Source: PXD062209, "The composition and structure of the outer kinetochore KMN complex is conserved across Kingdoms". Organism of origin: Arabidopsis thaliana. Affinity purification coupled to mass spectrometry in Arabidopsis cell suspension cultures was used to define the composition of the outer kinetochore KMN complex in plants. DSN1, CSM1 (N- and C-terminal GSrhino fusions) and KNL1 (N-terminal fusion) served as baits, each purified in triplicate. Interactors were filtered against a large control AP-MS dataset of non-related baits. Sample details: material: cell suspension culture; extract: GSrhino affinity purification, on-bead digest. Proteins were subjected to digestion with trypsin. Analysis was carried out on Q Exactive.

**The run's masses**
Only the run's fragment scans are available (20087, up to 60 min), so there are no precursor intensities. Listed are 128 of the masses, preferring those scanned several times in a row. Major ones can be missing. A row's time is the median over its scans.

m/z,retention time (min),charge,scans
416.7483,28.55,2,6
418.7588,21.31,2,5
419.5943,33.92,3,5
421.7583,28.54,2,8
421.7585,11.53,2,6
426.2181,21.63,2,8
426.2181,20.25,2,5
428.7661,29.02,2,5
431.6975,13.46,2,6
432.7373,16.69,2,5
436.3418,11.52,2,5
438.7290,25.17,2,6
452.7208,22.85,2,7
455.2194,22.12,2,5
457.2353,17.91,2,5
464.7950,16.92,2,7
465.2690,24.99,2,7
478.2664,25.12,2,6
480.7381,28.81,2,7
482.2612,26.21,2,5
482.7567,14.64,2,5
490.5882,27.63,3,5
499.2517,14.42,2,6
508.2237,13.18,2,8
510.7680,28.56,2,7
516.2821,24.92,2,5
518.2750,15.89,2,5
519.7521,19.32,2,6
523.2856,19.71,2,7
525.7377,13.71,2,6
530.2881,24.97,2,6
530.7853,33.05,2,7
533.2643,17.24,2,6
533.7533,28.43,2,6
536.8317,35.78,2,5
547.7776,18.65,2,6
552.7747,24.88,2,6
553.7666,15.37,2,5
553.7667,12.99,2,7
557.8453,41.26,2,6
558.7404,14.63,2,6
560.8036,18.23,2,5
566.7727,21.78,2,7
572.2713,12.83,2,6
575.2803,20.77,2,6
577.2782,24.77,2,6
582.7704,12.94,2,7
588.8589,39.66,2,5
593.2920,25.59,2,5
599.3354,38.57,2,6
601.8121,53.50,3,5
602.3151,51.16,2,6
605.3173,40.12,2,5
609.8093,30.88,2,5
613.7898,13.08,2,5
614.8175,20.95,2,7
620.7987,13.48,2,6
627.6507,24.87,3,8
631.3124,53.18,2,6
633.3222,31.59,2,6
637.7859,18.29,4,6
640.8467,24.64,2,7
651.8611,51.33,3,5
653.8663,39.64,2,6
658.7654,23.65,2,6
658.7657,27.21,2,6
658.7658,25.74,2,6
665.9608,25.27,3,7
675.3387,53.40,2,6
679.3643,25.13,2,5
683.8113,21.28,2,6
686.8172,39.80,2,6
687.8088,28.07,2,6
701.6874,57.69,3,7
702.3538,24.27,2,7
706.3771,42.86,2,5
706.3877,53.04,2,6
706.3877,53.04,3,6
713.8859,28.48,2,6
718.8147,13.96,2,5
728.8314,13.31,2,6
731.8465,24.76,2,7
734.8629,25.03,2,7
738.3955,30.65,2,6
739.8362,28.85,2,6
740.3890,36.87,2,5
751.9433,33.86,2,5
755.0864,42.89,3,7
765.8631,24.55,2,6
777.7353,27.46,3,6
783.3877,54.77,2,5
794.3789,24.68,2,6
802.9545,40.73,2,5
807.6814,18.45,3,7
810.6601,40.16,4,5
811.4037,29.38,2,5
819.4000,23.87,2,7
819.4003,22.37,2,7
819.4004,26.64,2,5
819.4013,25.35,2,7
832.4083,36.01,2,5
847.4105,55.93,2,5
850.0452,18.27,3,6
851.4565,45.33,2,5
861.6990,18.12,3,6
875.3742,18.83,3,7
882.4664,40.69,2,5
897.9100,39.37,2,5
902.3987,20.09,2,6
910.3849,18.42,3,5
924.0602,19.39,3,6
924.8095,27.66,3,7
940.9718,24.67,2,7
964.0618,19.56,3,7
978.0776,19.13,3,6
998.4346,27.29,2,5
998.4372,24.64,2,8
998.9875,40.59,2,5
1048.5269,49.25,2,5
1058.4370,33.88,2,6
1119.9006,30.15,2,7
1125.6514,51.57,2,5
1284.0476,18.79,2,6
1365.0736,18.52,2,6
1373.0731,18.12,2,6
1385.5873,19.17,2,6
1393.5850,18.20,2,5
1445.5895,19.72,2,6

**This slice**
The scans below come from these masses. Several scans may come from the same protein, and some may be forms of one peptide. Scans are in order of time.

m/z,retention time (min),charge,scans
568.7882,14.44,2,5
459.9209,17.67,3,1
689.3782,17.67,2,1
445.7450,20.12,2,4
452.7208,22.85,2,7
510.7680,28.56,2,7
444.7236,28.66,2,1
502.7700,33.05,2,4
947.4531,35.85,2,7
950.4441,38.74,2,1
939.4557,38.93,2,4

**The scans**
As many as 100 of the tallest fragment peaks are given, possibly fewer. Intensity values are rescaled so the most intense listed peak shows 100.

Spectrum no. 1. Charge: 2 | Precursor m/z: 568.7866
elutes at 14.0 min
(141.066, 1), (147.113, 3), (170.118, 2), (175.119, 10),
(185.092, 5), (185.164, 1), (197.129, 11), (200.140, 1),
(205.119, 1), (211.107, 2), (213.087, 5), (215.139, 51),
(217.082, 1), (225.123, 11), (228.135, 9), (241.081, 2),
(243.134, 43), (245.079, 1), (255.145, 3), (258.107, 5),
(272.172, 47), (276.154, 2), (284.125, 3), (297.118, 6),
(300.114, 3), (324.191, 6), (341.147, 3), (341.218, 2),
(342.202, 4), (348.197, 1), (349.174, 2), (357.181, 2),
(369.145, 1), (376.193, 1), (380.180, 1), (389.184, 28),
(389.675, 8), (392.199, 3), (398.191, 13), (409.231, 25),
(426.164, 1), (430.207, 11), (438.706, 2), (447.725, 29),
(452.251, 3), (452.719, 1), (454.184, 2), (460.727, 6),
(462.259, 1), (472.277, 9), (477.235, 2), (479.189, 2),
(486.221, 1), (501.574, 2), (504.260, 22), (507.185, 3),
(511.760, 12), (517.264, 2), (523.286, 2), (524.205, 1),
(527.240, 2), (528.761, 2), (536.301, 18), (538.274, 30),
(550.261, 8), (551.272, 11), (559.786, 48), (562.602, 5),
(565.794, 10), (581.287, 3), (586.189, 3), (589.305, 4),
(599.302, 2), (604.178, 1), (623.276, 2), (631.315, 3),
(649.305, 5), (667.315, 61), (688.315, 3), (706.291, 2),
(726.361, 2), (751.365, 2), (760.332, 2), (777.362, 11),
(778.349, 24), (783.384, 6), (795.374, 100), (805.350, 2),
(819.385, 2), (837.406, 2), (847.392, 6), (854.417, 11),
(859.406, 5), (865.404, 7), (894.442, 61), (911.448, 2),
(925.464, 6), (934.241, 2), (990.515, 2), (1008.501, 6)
Likeliest peptide: ELVQEEHPR (confidence 0.99)
From: hypothetical protein (AN1_LOCUS13431, A0A654F8X5)
Peaks accounted for: {"175.12": "y1", "272.17": "y2", "409.23": "y3", "538.27": "y4", "667.32": "y5", "795.37": "y6", "398.19": "y6++", "894.44": "y7", "447.73": "y7++", "243.13": "b2", "342.20": "b3", "599.30": "b5", "865.40": "b7", "255.15": "y2-NH3", "392.20": "y3-NH3", "649.31": "y5-H2O", "777.36": "y6-H2O", "778.35": "y6-NH3", "389.18": "y6-H2O++", "389.68": "y6-NH3++", "225.12": "b2-H2O", "324.19": "b3-H2O", "452.25": "b4-H2O", "581.29": "b5-H2O", "847.39": "b7-H2O", "215.14": "a2", "837.41": "a7", "559.79": "p-H2O++", "200.14": "int. VQ-CO", "228.14": "int. VQ", "258.11": "int. QE", "341.22": "int. LVQ", "486.22": "int. VQEE"}

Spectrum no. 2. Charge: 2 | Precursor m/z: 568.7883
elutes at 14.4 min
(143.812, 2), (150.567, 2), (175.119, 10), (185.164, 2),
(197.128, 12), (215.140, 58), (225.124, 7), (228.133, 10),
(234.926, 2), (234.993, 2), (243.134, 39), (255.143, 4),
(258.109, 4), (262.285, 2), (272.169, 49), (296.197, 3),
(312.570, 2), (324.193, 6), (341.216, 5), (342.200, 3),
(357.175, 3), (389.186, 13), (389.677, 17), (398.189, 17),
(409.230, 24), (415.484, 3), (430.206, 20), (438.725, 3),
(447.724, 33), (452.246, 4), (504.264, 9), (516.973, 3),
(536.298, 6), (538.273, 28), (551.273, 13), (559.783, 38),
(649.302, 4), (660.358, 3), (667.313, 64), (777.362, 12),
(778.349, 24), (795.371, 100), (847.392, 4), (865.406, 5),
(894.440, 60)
The same precursor as scan 1 and at about the same time. Recurring here: that scan's y2, y3, y4, y5, y6, y6++, y7 and y7++.
Likeliest peptide: ELVQEEHPR (confidence 0.99)
From: hypothetical protein (AN1_LOCUS13431, A0A654F8X5)
Peaks accounted for: {"175.12": "y1", "272.17": "y2", "409.23": "y3", "538.27": "y4", "667.31": "y5", "795.37": "y6", "398.19": "y6++", "894.44": "y7", "447.72": "y7++", "504.26": "y8++", "243.13": "b2", "342.20": "b3", "865.41": "b7", "255.14": "y2-NH3", "649.30": "y5-H2O", "777.36": "y6-H2O", "778.35": "y6-NH3", "389.19": "y6-H2O++", "389.68": "y6-NH3++", "438.73": "y7-H2O++", "225.12": "b2-H2O", "324.19": "b3-H2O", "452.25": "b4-H2O", "847.39": "b7-H2O", "215.14": "a2", "559.78": "p-H2O++", "228.13": "int. VQ", "258.11": "int. QE", "341.22": "int. LVQ", "357.18": "int. VQE"}

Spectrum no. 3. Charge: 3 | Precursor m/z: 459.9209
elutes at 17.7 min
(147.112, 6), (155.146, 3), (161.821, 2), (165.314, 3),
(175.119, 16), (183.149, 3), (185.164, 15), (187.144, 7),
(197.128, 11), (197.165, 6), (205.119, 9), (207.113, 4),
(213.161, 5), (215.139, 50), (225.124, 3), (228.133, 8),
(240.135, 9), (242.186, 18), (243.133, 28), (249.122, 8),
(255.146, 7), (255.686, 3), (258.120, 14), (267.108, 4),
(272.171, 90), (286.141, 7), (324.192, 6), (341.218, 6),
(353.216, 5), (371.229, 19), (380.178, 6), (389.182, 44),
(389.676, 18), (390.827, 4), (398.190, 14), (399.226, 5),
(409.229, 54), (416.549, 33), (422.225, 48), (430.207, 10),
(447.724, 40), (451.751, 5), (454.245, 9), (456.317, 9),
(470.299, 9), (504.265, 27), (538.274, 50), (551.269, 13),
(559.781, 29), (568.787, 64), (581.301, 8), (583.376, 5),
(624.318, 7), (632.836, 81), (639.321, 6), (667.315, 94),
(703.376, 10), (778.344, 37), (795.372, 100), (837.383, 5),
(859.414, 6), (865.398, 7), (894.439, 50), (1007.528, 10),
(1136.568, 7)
Relative to scan 2, this peptide measures about 241.18 Da heavier. The peaks in common include scan 2's y3, y4, y5, y6, y6++, y7, y7++ and y8++. Shifted by that mass: that scan's b3 to 583.38 (b5 here).
Likeliest peptide: LKELVQEEHPR (confidence 0.99)
From: hypothetical protein (AN1_LOCUS13431, A0A654F8X5)
Peaks accounted for: {"175.12": "y1", "272.17": "y2", "409.23": "y3", "205.12": "y3++", "538.27": "y4", "667.32": "y5", "795.37": "y6", "398.19": "y6++", "894.44": "y7", "447.72": "y7++", "1007.53": "y8", "504.27": "y8++", "1136.57": "y9", "568.79": "y9++", "632.84": "y10++", "422.23": "y10+++", "242.19": "b2", "371.23": "b3", "583.38": "b5", "255.15": "y2-NH3", "778.34": "y6-NH3", "389.18": "y6-H2O++", "389.68": "y6-NH3++", "559.78": "y9-H2O++", "624.32": "y10-NH3++", "353.22": "b3-H2O", "454.25": "p-NH3+++", "185.16": "int. LV-CO", "213.16": "int. LV", "215.14": "int. EL-CO", "225.12": "int. EL-H2O", "228.13": "int. VQ", "243.13": "int. EL", "267.11": "int. EH", "341.22": "int. LVQ", "470.30": "int. KELV"}

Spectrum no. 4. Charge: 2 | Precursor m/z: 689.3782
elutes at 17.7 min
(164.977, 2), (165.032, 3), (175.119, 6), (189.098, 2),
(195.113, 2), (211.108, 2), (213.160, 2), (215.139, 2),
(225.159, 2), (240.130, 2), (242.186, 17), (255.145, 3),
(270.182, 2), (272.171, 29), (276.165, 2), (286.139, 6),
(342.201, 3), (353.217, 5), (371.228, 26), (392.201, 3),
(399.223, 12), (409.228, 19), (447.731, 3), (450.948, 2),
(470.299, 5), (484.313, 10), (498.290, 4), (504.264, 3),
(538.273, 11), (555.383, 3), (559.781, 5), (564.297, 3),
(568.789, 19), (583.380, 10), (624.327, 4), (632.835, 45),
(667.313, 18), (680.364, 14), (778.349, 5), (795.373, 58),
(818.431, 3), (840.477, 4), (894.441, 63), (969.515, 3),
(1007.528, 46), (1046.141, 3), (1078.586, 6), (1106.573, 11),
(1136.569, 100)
Same neutral mass as scan 3, at another charge and at about the same time. Recurring here: that scan's y5, y6, y7, y8, y8++, y9, y9++ and y10++.
Likeliest peptide: LKELVQEEHPR (confidence 0.99)
From: hypothetical protein (AN1_LOCUS13431, A0A654F8X5)
Peaks accounted for: {"175.12": "y1", "272.17": "y2", "409.23": "y3", "538.27": "y4", "667.31": "y5", "795.37": "y6", "894.44": "y7", "1007.53": "y8", "504.26": "y8++", "1136.57": "y9", "568.79": "y9++", "632.84": "y10++", "242.19": "b2", "371.23": "b3", "484.31": "b4", "583.38": "b5", "840.48": "b7", "969.52": "b8", "1106.57": "b9", "255.15": "y2-NH3", "392.20": "y3-NH3", "778.35": "y6-NH3", "559.78": "y9-H2O++", "624.33": "y10-NH3++", "225.16": "b2-NH3", "353.22": "b3-H2O", "555.38": "a5", "1078.59": "a9", "680.36": "p-H2O++", "213.16": "int. LV", "342.20": "int. ELV", "470.30": "int. KELV"}

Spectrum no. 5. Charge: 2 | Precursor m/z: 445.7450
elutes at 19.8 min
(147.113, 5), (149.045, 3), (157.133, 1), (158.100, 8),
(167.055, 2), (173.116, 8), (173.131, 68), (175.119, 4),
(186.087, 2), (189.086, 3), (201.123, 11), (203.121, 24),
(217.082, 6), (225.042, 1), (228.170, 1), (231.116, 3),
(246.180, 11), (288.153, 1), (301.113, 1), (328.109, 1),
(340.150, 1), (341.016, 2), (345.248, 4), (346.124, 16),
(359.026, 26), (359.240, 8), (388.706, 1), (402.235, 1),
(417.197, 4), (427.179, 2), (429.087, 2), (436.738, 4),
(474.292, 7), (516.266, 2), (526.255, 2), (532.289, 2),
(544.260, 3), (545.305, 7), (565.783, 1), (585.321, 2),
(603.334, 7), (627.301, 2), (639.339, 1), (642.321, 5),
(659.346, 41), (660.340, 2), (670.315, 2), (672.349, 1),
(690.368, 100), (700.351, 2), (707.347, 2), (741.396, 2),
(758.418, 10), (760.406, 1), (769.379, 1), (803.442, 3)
Likeliest peptide: SLSEEVVK (confidence 0.99)
From: hypothetical protein (AN1_LOCUS13431, A0A654F8X5)
Peaks accounted for: {"147.11": "y1", "246.18": "y2", "345.25": "y3", "474.29": "y4", "603.33": "y5", "690.37": "y6", "803.44": "y7", "402.24": "y7++", "201.12": "b2", "288.15": "b3", "417.20": "b4", "228.17": "y2-H2O", "585.32": "y5-H2O", "672.35": "y6-H2O", "627.30": "b6-H2O", "173.13": "a2", "436.74": "p-H2O++", "189.09": "int. SE-CO", "217.08": "int. SE", "346.12": "int. SEE"}

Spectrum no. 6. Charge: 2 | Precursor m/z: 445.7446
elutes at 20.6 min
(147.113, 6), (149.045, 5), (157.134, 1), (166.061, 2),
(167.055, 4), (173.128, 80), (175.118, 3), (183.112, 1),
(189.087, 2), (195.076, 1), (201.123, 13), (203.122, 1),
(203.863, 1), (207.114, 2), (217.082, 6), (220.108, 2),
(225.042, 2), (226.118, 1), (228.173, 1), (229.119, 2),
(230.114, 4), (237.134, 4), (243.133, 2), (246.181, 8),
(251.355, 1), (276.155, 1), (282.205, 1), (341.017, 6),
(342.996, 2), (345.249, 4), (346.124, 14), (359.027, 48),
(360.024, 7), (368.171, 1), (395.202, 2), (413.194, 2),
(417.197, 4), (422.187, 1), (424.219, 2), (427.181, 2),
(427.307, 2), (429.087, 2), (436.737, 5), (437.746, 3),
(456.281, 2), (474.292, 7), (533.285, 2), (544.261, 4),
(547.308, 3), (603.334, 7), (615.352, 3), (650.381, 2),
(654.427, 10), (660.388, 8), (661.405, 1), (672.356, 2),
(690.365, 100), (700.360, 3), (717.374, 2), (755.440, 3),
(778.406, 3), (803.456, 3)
Same precursor as scan 5. The peaks in common include scan 5's b4, y1, y2, y3, y4, y5, y6 and y7.
Likeliest peptide: SLSEEVVK (confidence 0.99)
From: hypothetical protein (AN1_LOCUS13431, A0A654F8X5)
Peaks accounted for: {"147.11": "y1", "246.18": "y2", "345.25": "y3", "474.29": "y4", "603.33": "y5", "690.37": "y6", "803.46": "y7", "201.12": "b2", "417.20": "b4", "228.17": "y2-H2O", "456.28": "y4-H2O", "672.36": "y6-H2O", "183.11": "b2-H2O", "173.13": "a2", "436.74": "p-H2O++", "189.09": "int. SE-CO", "217.08": "int. SE", "229.12": "int. EV", "346.12": "int. SEE"}

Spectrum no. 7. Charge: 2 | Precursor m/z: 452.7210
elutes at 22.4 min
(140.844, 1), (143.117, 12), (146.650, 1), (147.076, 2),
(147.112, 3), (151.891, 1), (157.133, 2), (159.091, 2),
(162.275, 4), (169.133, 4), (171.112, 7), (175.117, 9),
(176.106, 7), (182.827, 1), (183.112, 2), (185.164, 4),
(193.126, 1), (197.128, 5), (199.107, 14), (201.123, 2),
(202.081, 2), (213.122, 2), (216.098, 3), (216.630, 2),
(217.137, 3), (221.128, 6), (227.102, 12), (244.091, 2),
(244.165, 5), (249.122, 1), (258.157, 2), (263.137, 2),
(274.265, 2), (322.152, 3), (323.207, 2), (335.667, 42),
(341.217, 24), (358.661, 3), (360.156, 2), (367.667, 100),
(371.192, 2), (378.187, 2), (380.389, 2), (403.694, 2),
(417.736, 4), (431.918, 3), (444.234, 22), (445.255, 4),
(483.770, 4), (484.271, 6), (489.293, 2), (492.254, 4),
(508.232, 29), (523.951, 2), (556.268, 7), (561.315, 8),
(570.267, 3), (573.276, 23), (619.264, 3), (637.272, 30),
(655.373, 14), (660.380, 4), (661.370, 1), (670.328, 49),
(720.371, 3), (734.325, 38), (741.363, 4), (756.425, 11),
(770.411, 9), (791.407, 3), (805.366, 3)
Likeliest peptide: VAPEWM[Oxidation]R (confidence 0.99)
From: hypothetical protein (AN1_LOCUS13431, A0A654F8X5)
Peaks accounted for: {"175.12": "y1", "322.15": "y2", "508.23": "y3", "637.27": "y4", "734.33": "y5", "367.67": "y5++", "805.37": "y6", "171.11": "b2", "258.16": "y2-CH4SO", "444.23": "y3-CH4SO", "573.28": "y4-CH4SO", "619.26": "y4-H2O", "670.33": "y5-CH4SO", "335.67": "y5-CH4SO++", "358.66": "y5-H2O++", "741.36": "y6-CH4SO", "143.12": "a2", "159.09": "W immonium"}

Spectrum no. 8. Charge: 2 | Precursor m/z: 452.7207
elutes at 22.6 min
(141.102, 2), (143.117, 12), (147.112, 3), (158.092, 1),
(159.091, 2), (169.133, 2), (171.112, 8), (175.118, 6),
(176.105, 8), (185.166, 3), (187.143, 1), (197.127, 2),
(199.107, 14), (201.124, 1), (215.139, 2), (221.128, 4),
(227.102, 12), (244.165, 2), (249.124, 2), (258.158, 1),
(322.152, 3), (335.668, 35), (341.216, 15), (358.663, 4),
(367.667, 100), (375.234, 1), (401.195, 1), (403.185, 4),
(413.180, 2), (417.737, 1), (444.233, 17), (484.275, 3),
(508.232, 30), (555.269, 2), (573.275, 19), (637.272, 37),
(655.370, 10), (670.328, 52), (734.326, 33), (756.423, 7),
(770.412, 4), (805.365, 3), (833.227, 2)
The same precursor as scan 7 and at about the same time. Recurring here: scan 7's b2, y1, y2, y3, y4, y5, y5++ and y6.
Likeliest peptide: VAPEWM[Oxidation]R (confidence 0.99)
From: hypothetical protein (AN1_LOCUS13431, A0A654F8X5)
Peaks accounted for: {"175.12": "y1", "322.15": "y2", "508.23": "y3", "637.27": "y4", "734.33": "y5", "367.67": "y5++", "805.37": "y6", "403.19": "y6++", "171.11": "b2", "158.09": "y1-NH3", "444.23": "y3-CH4SO", "573.28": "y4-CH4SO", "670.33": "y5-CH4SO", "335.67": "y5-CH4SO++", "358.66": "y5-H2O++", "143.12": "a2", "199.11": "int. PE-CO", "227.10": "int. PE", "413.18": "int. PEW", "159.09": "W immonium"}

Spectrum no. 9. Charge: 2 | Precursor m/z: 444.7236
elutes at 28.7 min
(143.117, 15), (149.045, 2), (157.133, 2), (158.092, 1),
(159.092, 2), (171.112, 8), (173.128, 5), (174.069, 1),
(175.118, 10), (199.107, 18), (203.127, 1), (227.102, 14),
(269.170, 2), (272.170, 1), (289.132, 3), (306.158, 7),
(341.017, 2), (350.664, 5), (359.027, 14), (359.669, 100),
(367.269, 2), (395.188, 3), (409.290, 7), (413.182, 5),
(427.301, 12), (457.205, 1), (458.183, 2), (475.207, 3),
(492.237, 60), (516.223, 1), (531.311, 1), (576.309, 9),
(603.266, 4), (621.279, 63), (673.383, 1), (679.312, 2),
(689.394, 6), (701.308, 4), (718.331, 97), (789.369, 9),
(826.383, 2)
Against scan 8, this peptide measures about 15.99 Da lighter. The peaks in common include scan 8's b2 and y1. Moved by the same mass, divided by the ion's charge: scan 8's y2 to 306.16, y3 to 492.24, y4 to 621.28, y5 to 718.33, y5++ to 359.67.
Likeliest peptide: VAPEWMR (confidence 0.99)
From: hypothetical protein (AN1_LOCUS13431, A0A654F8X5)
Peaks accounted for: {"175.12": "y1", "306.16": "y2", "492.24": "y3", "621.28": "y4", "718.33": "y5", "359.67": "y5++", "789.37": "y6", "395.19": "y6++", "171.11": "b2", "158.09": "y1-NH3", "289.13": "y2-NH3", "475.21": "y3-NH3", "603.27": "y4-H2O", "701.31": "y5-NH3", "350.66": "y5-H2O++", "143.12": "a2", "199.11": "int. PE-CO", "227.10": "int. PE", "413.18": "int. PEW", "159.09": "W immonium"}

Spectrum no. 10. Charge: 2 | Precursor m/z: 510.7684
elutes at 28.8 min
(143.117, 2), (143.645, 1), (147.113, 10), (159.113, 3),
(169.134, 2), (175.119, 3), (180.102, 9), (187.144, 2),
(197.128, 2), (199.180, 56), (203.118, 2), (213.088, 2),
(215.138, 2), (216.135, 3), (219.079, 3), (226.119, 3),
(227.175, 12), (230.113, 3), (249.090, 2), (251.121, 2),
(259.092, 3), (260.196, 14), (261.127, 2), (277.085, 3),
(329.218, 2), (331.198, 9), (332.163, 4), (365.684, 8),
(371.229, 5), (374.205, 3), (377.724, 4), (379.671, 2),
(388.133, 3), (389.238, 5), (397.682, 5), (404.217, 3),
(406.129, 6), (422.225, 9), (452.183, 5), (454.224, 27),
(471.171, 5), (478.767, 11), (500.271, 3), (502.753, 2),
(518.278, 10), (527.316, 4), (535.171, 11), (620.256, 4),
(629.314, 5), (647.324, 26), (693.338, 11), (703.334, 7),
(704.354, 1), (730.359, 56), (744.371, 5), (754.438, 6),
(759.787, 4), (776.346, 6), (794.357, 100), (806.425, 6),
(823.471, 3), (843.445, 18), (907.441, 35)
Likeliest peptide: LLM[Oxidation]EEELK (confidence 0.99)
From: hypothetical protein (AN1_LOCUS13431, A0A654F8X5)
Peaks accounted for: {"147.11": "y1", "260.20": "y2", "389.24": "y3", "518.28": "y4", "647.32": "y5", "794.36": "y6", "397.68": "y6++", "907.44": "y7", "454.22": "y7++", "227.18": "b2", "374.21": "b3", "371.23": "y3-H2O", "500.27": "y4-H2O", "629.31": "y5-H2O", "730.36": "y6-CH4SO", "776.35": "y6-H2O", "365.68": "y6-CH4SO++", "843.45": "y7-CH4SO", "422.23": "y7-CH4SO++", "199.18": "a2", "478.77": "p-CH4SO++", "249.09": "int. M[Oxidation]E-CO", "259.09": "int. EE", "261.13": "int. LM[Oxidation]", "277.09": "int. M[Oxidation]E", "388.13": "int. EEE", "406.13": "int. M[Oxidation]EE", "535.17": "int. M[Oxidation]EEE"}

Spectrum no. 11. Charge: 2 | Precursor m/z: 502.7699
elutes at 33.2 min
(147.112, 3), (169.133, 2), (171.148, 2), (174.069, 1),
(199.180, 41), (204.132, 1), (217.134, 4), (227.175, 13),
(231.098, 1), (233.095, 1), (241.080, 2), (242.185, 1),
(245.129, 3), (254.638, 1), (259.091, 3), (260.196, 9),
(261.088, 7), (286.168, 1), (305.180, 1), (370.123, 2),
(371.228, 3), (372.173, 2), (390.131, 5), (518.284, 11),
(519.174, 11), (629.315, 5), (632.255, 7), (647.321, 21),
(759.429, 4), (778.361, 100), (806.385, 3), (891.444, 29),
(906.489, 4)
Against scan 10, the neutral mass is about 16.00 Da lighter. Recurring here: scan 10's b2, y1, y2, y4 and y5. Moved by the same mass: that scan's y6 to 778.36, y7 to 891.44.
Likeliest peptide: LLMEEELK (confidence 0.99)
From: hypothetical protein (AN1_LOCUS13431, A0A654F8X5)
Peaks accounted for: {"147.11": "y1", "260.20": "y2", "518.28": "y4", "647.32": "y5", "778.36": "y6", "891.44": "y7", "227.18": "b2", "242.19": "y2-H2O", "371.23": "y3-H2O", "629.32": "y5-H2O", "199.18": "a2", "217.13": "int. LM-CO", "231.10": "int. EE-CO", "233.10": "int. ME-CO", "241.08": "int. EE-H2O", "245.13": "int. LM", "259.09": "int. EE", "261.09": "int. ME", "372.17": "int. EEL", "390.13": "int. MEE", "519.17": "int. MEEE"}

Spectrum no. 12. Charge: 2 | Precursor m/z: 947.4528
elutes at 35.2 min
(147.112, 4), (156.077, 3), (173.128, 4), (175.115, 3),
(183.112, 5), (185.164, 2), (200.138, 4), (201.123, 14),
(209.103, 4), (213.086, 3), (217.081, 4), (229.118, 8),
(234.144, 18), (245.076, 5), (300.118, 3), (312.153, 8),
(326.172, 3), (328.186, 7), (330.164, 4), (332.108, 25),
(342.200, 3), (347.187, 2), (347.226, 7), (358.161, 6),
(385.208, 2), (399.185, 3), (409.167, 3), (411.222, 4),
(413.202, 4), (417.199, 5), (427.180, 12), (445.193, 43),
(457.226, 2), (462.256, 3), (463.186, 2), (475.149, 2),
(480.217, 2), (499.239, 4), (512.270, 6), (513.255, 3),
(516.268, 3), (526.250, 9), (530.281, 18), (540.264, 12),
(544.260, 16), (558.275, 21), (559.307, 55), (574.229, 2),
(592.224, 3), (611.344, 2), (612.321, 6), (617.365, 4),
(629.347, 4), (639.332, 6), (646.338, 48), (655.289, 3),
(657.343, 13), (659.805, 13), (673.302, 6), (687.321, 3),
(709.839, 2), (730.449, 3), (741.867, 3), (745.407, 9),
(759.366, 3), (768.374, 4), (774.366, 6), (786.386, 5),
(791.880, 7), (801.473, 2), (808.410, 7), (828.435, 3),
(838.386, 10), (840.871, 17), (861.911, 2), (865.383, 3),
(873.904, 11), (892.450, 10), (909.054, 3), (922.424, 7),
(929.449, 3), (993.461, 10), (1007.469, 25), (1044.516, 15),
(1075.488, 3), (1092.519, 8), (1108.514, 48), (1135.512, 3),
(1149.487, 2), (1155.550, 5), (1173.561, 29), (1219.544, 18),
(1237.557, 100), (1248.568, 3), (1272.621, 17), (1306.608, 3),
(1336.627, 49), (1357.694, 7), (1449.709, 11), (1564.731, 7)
Likeliest peptide: LSEDLVETDM[Oxidation]VSPDISK (confidence 0.99)
From: hypothetical protein (AN1_LOCUS13431, A0A654F8X5)
Peaks accounted for: {"147.11": "y1", "234.14": "y2", "347.23": "y3", "462.26": "y4", "559.31": "y5", "646.34": "y6", "745.41": "y7", "892.45": "y8", "1007.47": "y9", "1108.51": "y10", "1237.56": "y11", "1336.63": "y12", "1449.71": "y13", "1564.73": "y14", "201.12": "b2", "330.16": "b3", "445.19": "b4", "558.28": "b5", "657.34": "b6", "786.39": "b7", "1149.49": "b10", "1248.57": "b11", "1044.52": "y10-CH4SO", "1173.56": "y11-CH4SO", "1219.54": "y11-H2O", "1272.62": "y12-CH4SO", "659.81": "y12-H2O++", "774.37": "y14-NH3++", "838.39": "y15-H2O++", "183.11": "b2-H2O", "312.15": "b3-H2O", "427.18": "b4-H2O", "540.26": "b5-H2O", "639.33": "b6-H2O", "768.37": "b7-H2O", "173.13": "a2", "417.20": "a4", "530.28": "a5", "629.35": "a6", "213.09": "int. PD", "217.08": "int. SE", "229.12": "int. DL", "245.08": "int. ED", "300.12": "int. SPD", "326.17": "int. PDI", "328.19": "int. DLV", "332.11": "int. SED", "342.20": "int. LVE", "358.16": "int. EDL", "399.19": "int. VSPD", "413.20": "int. SPDI", "457.23": "int. EDLV", "463.19": "int. TDM[Oxidation]V"}

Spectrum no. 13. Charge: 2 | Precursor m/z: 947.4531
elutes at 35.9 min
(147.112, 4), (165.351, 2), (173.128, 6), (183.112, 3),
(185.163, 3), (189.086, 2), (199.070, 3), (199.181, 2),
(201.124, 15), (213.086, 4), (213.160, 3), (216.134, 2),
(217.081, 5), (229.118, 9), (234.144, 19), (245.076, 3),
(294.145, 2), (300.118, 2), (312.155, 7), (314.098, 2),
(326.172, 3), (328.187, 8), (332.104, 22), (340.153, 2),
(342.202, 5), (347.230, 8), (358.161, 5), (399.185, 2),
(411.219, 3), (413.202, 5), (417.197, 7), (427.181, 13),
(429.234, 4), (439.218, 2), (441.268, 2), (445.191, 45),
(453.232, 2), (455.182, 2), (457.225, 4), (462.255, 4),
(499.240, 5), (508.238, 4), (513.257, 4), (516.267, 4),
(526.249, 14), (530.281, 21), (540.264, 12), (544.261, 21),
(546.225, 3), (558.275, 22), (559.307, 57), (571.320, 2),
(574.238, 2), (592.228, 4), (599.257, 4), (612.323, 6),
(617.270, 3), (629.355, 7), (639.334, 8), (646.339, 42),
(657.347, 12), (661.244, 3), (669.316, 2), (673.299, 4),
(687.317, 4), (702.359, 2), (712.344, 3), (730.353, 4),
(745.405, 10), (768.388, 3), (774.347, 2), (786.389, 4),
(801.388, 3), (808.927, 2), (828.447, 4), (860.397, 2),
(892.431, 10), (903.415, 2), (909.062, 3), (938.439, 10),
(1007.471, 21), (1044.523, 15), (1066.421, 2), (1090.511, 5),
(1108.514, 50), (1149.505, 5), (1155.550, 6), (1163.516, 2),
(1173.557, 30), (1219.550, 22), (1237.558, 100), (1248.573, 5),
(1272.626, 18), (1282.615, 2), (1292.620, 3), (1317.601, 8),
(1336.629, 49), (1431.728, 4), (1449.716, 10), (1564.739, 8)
Same precursor as scan 12. Recurring here: scan 12's y7, y8, y9, y10, y11, y12, y13 and y14.
Likeliest peptide: LSEDLVETDM[Oxidation]VSPDISK (confidence 0.99)
From: hypothetical protein (AN1_LOCUS13431, A0A654F8X5)
Peaks accounted for: {"147.11": "y1", "234.14": "y2", "347.23": "y3", "462.26": "y4", "559.31": "y5", "646.34": "y6", "745.41": "y7", "892.43": "y8", "1007.47": "y9", "1108.51": "y10", "1237.56": "y11", "1336.63": "y12", "1449.72": "y13", "1564.74": "y14", "201.12": "b2", "445.19": "b4", "558.28": "b5", "657.35": "b6", "786.39": "b7", "1149.51": "b10", "1248.57": "b11", "216.13": "y2-H2O", "828.45": "y8-CH4SO", "1044.52": "y10-CH4SO", "1090.51": "y10-H2O", "1173.56": "y11-CH4SO", "1219.55": "y11-H2O", "1272.63": "y12-CH4SO", "183.11": "b2-H2O", "312.16": "b3-H2O", "427.18": "b4-H2O", "540.26": "b5-H2O", "639.33": "b6-H2O", "1317.60": "b12-H2O", "173.13": "a2", "417.20": "a4", "530.28": "a5", "938.44": "p-H2O++", "185.16": "int. LV-CO", "189.09": "int. SE-CO", "199.07": "int. SE-H2O", "213.09": "int. PD", "213.16": "int. LV", "217.08": "int. SE", "229.12": "int. DL", "245.08": "int. ED", "300.12": "int. SPD", "326.17": "int. PDI", "328.19": "int. DLV", "342.20": "int. LVE", "358.16": "int. EDL", "399.19": "int. VSPD", "413.20": "int. SPDI", "457.23": "int. EDLV"}

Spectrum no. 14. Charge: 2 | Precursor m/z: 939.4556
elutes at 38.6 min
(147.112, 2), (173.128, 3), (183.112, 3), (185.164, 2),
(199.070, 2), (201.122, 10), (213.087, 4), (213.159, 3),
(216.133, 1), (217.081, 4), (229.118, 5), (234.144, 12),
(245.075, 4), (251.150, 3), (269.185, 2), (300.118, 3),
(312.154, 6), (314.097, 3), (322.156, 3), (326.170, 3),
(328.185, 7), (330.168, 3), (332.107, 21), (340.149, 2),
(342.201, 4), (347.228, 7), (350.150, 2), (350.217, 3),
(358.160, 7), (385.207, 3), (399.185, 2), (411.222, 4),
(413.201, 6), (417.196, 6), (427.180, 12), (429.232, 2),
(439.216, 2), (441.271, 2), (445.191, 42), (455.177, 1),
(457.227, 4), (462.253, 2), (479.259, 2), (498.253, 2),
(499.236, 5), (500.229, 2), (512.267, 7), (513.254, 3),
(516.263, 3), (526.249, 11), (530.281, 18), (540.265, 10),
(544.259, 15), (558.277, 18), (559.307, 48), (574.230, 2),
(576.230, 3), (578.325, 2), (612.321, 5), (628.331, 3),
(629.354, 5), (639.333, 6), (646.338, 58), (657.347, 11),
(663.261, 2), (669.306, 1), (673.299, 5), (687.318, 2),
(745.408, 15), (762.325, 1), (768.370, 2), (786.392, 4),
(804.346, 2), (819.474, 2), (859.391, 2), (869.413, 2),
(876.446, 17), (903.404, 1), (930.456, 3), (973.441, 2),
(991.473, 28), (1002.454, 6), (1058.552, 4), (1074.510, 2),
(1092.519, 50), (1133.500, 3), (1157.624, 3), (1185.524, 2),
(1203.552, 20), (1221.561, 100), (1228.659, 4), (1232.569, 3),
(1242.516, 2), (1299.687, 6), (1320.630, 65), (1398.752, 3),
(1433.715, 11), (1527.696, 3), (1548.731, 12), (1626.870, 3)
Compared with scan 12, the neutral mass is about 15.99 Da lighter. Shared peaks include that scan's b7, y1, y2, y3, y4, y5, y6 and y7. Shifted by that mass: scan 12's b10 to 1133.50, b11 to 1232.57, y8 to 876.45, y9 to 991.47, y10 to 1092.52.
Likeliest peptide: LSEDLVETDMVSPDISK (confidence 0.99)
From: hypothetical protein (AN1_LOCUS13431, A0A654F8X5)
Peaks accounted for: {"147.11": "y1", "234.14": "y2", "347.23": "y3", "462.25": "y4", "559.31": "y5", "646.34": "y6", "745.41": "y7", "876.45": "y8", "991.47": "y9", "1092.52": "y10", "1221.56": "y11", "1320.63": "y12", "1433.72": "y13", "1548.73": "y14", "201.12": "b2", "330.17": "b3", "445.19": "b4", "558.28": "b5", "657.35": "b6", "786.39": "b7", "1002.45": "b9", "1133.50": "b10", "1232.57": "b11", "216.13": "y2-H2O", "628.33": "y6-H2O", "1074.51": "y10-H2O", "1203.55": "y11-H2O", "183.11": "b2-H2O", "312.15": "b3-H2O", "427.18": "b4-H2O", "540.27": "b5-H2O", "639.33": "b6-H2O", "768.37": "b7-H2O", "869.41": "b8-H2O", "173.13": "a2", "417.20": "a4", "530.28": "a5", "930.46": "p-H2O++", "185.16": "int. LV-CO", "199.07": "int. SE-H2O", "213.09": "int. PD", "213.16": "int. LV", "217.08": "int. SE", "229.12": "int. DL", "245.08": "int. ED", "300.12": "int. SPD", "314.10": "int. SED-H2O", "326.17": "int. PDI", "328.19": "int. DLV", "332.11": "int. SED", "340.15": "int. EDL-H2O", "342.20": "int. LVE", "358.16": "int. EDL", "399.19": "int. VSPD", "413.20": "int. SPDI", "457.23": "int. EDLV"}

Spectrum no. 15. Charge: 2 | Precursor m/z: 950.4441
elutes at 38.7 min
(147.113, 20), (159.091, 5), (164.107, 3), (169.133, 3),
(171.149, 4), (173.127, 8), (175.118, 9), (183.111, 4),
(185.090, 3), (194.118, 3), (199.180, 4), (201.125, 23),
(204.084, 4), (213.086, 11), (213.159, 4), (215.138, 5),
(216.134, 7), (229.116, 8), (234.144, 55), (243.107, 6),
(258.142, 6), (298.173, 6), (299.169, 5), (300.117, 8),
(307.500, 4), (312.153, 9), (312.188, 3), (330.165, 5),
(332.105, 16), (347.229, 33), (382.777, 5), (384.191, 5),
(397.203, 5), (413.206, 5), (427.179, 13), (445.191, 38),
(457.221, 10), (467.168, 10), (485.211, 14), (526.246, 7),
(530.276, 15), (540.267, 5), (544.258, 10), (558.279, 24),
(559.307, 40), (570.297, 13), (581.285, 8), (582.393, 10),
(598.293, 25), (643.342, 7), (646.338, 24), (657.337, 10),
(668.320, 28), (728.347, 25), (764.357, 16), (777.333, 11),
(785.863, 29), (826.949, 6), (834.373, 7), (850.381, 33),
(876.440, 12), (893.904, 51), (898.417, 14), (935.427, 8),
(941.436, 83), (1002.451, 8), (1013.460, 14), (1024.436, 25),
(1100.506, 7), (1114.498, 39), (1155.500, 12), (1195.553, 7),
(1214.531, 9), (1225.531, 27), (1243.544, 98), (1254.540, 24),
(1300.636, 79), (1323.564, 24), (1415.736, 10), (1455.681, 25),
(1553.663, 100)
Compared with scan 14, the neutral mass is about 21.98 Da heavier. Recurring here: scan 14's b5, b6, y1, y2, y3, y5, y6 and y8. Shifted by that mass: that scan's b9 to 1024.44, b10 to 1155.50, b11 to 1254.54, y9 to 1013.46, y10 to 1114.50.
Likeliest peptide: LSEDLVETDMVSPDISK and a sodium ion in place of a proton (+21.982 Da), position not fixed by the fragments (confidence 0.90)
From: hypothetical protein (AN1_LOCUS13431, A0A654F8X5)
Peaks accounted for: {"147.11": "y1", "234.14": "y2", "347.23": "y3", "559.31": "y5", "646.34": "y6", "876.44": "y8", "1013.46": "y9", "1114.50": "y10", "1243.54": "y11", "1455.68": "y13", "728.35": "y13++", "785.86": "y14++", "850.38": "y15++", "893.90": "y16++", "201.13": "b2", "330.17": "b3", "445.19": "b4", "558.28": "b5", "657.34": "b6", "1024.44": "b9", "1155.50": "b10", "1254.54": "b11", "1553.66": "b14", "216.13": "y2-H2O", "1225.53": "y11-H2O", "183.11": "b2-H2O", "312.15": "b3-H2O", "427.18": "b4-H2O", "540.27": "b5-H2O", "1323.56": "b12-H2O", "173.13": "a2", "530.28": "a5", "941.44": "p-H2O++", "185.09": "int. SP", "213.09": "int. PD", "213.16": "int. LV", "229.12": "int. DL", "300.12": "int. SPD", "332.11": "int. SED"}

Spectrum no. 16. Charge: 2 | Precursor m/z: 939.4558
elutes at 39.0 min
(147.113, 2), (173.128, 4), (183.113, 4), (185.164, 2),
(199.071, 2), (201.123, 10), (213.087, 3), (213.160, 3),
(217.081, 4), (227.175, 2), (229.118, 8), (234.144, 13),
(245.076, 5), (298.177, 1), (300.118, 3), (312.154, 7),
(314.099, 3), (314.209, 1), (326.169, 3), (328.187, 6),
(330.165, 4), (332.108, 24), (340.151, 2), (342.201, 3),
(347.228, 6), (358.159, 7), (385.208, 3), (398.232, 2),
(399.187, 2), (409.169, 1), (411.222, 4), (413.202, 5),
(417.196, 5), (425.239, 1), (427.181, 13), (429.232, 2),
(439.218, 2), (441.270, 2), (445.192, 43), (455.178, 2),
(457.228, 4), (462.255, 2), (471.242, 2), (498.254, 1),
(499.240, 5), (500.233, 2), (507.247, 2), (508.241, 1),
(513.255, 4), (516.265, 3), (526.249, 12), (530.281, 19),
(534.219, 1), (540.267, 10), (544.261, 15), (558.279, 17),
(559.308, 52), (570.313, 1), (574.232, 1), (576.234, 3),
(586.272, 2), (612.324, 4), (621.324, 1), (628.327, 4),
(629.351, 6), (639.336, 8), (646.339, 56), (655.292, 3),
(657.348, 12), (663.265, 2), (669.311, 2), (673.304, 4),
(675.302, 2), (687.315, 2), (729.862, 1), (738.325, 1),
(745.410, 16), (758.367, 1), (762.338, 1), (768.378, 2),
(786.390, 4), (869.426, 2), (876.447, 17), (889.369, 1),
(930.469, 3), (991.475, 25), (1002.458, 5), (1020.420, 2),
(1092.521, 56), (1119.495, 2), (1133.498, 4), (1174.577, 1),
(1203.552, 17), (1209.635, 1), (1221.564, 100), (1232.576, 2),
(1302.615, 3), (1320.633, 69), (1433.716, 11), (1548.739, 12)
The same precursor as scan 14 and at about the same time. Shared peaks include scan 14's y7, y8, y9, y10, y11, y12, y13 and y14.
Likeliest peptide: LSEDLVETDMVSPDISK (confidence 0.99)
From: hypothetical protein (AN1_LOCUS13431, A0A654F8X5)
Peaks accounted for: {"147.11": "y1", "234.14": "y2", "347.23": "y3", "462.26": "y4", "559.31": "y5", "646.34": "y6", "745.41": "y7", "876.45": "y8", "991.48": "y9", "1092.52": "y10", "1221.56": "y11", "1320.63": "y12", "1433.72": "y13", "1548.74": "y14", "201.12": "b2", "330.17": "b3", "445.19": "b4", "558.28": "b5", "657.35": "b6", "786.39": "b7", "1002.46": "b9", "1133.50": "b10", "1232.58": "b11", "628.33": "y6-H2O", "1203.55": "y11-H2O", "1302.62": "y12-H2O", "183.11": "b2-H2O", "312.15": "b3-H2O", "427.18": "b4-H2O", "540.27": "b5-H2O", "639.34": "b6-H2O", "768.38": "b7-H2O", "869.43": "b8-H2O", "173.13": "a2", "417.20": "a4", "530.28": "a5", "629.35": "a6", "185.16": "int. LV-CO", "199.07": "int. SE-H2O", "213.09": "int. PD", "213.16": "int. LV", "217.08": "int. SE", "229.12": "int. DL", "245.08": "int. ED", "300.12": "int. SPD", "314.10": "int. SED-H2O", "326.17": "int. PDI", "328.19": "int. DLV", "332.11": "int. SED", "340.15": "int. EDL-H2O", "342.20": "int. LVE", "358.16": "int. EDL", "399.19": "int. VSPD", "413.20": "int. SPDI", "457.23": "int. EDLV"}

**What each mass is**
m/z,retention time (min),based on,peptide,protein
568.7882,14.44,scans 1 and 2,ELVQEEHPR,hypothetical protein (A0A654F8X5)
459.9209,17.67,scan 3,LKELVQEEHPR,hypothetical protein (A0A654F8X5)
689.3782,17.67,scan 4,LKELVQEEHPR,hypothetical protein (A0A654F8X5)
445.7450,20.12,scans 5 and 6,SLSEEVVK,hypothetical protein (A0A654F8X5)
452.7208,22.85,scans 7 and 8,VAPEWM[Oxidation]R,hypothetical protein (A0A654F8X5)
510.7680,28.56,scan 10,LLM[Oxidation]EEELK,hypothetical protein (A0A654F8X5)
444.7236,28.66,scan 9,VAPEWMR,hypothetical protein (A0A654F8X5)
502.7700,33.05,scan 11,LLMEEELK,hypothetical protein (A0A654F8X5)
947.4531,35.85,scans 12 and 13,LSEDLVETDM[Oxidation]VSPDISK,hypothetical protein (A0A654F8X5)
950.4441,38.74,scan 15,LSEDLVETDMVSPDISK + a sodium ion in place of a proton (+21.982 Da) (site open),hypothetical protein (A0A654F8X5)
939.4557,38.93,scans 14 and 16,LSEDLVETDMVSPDISK,hypothetical protein (A0A654F8X5)

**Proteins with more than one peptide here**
- Scans 1, 2, 3, 4, 5, 6, 7, 8, 9, 10, 11, 12, 13, 14, 15 and 16: 6 peptides of hypothetical protein (AN1_LOCUS13431, A0A654F8X5). These scans cover residues 83-90, 93-100, 108-118, 149-165 and 258-264 of its 289 residues.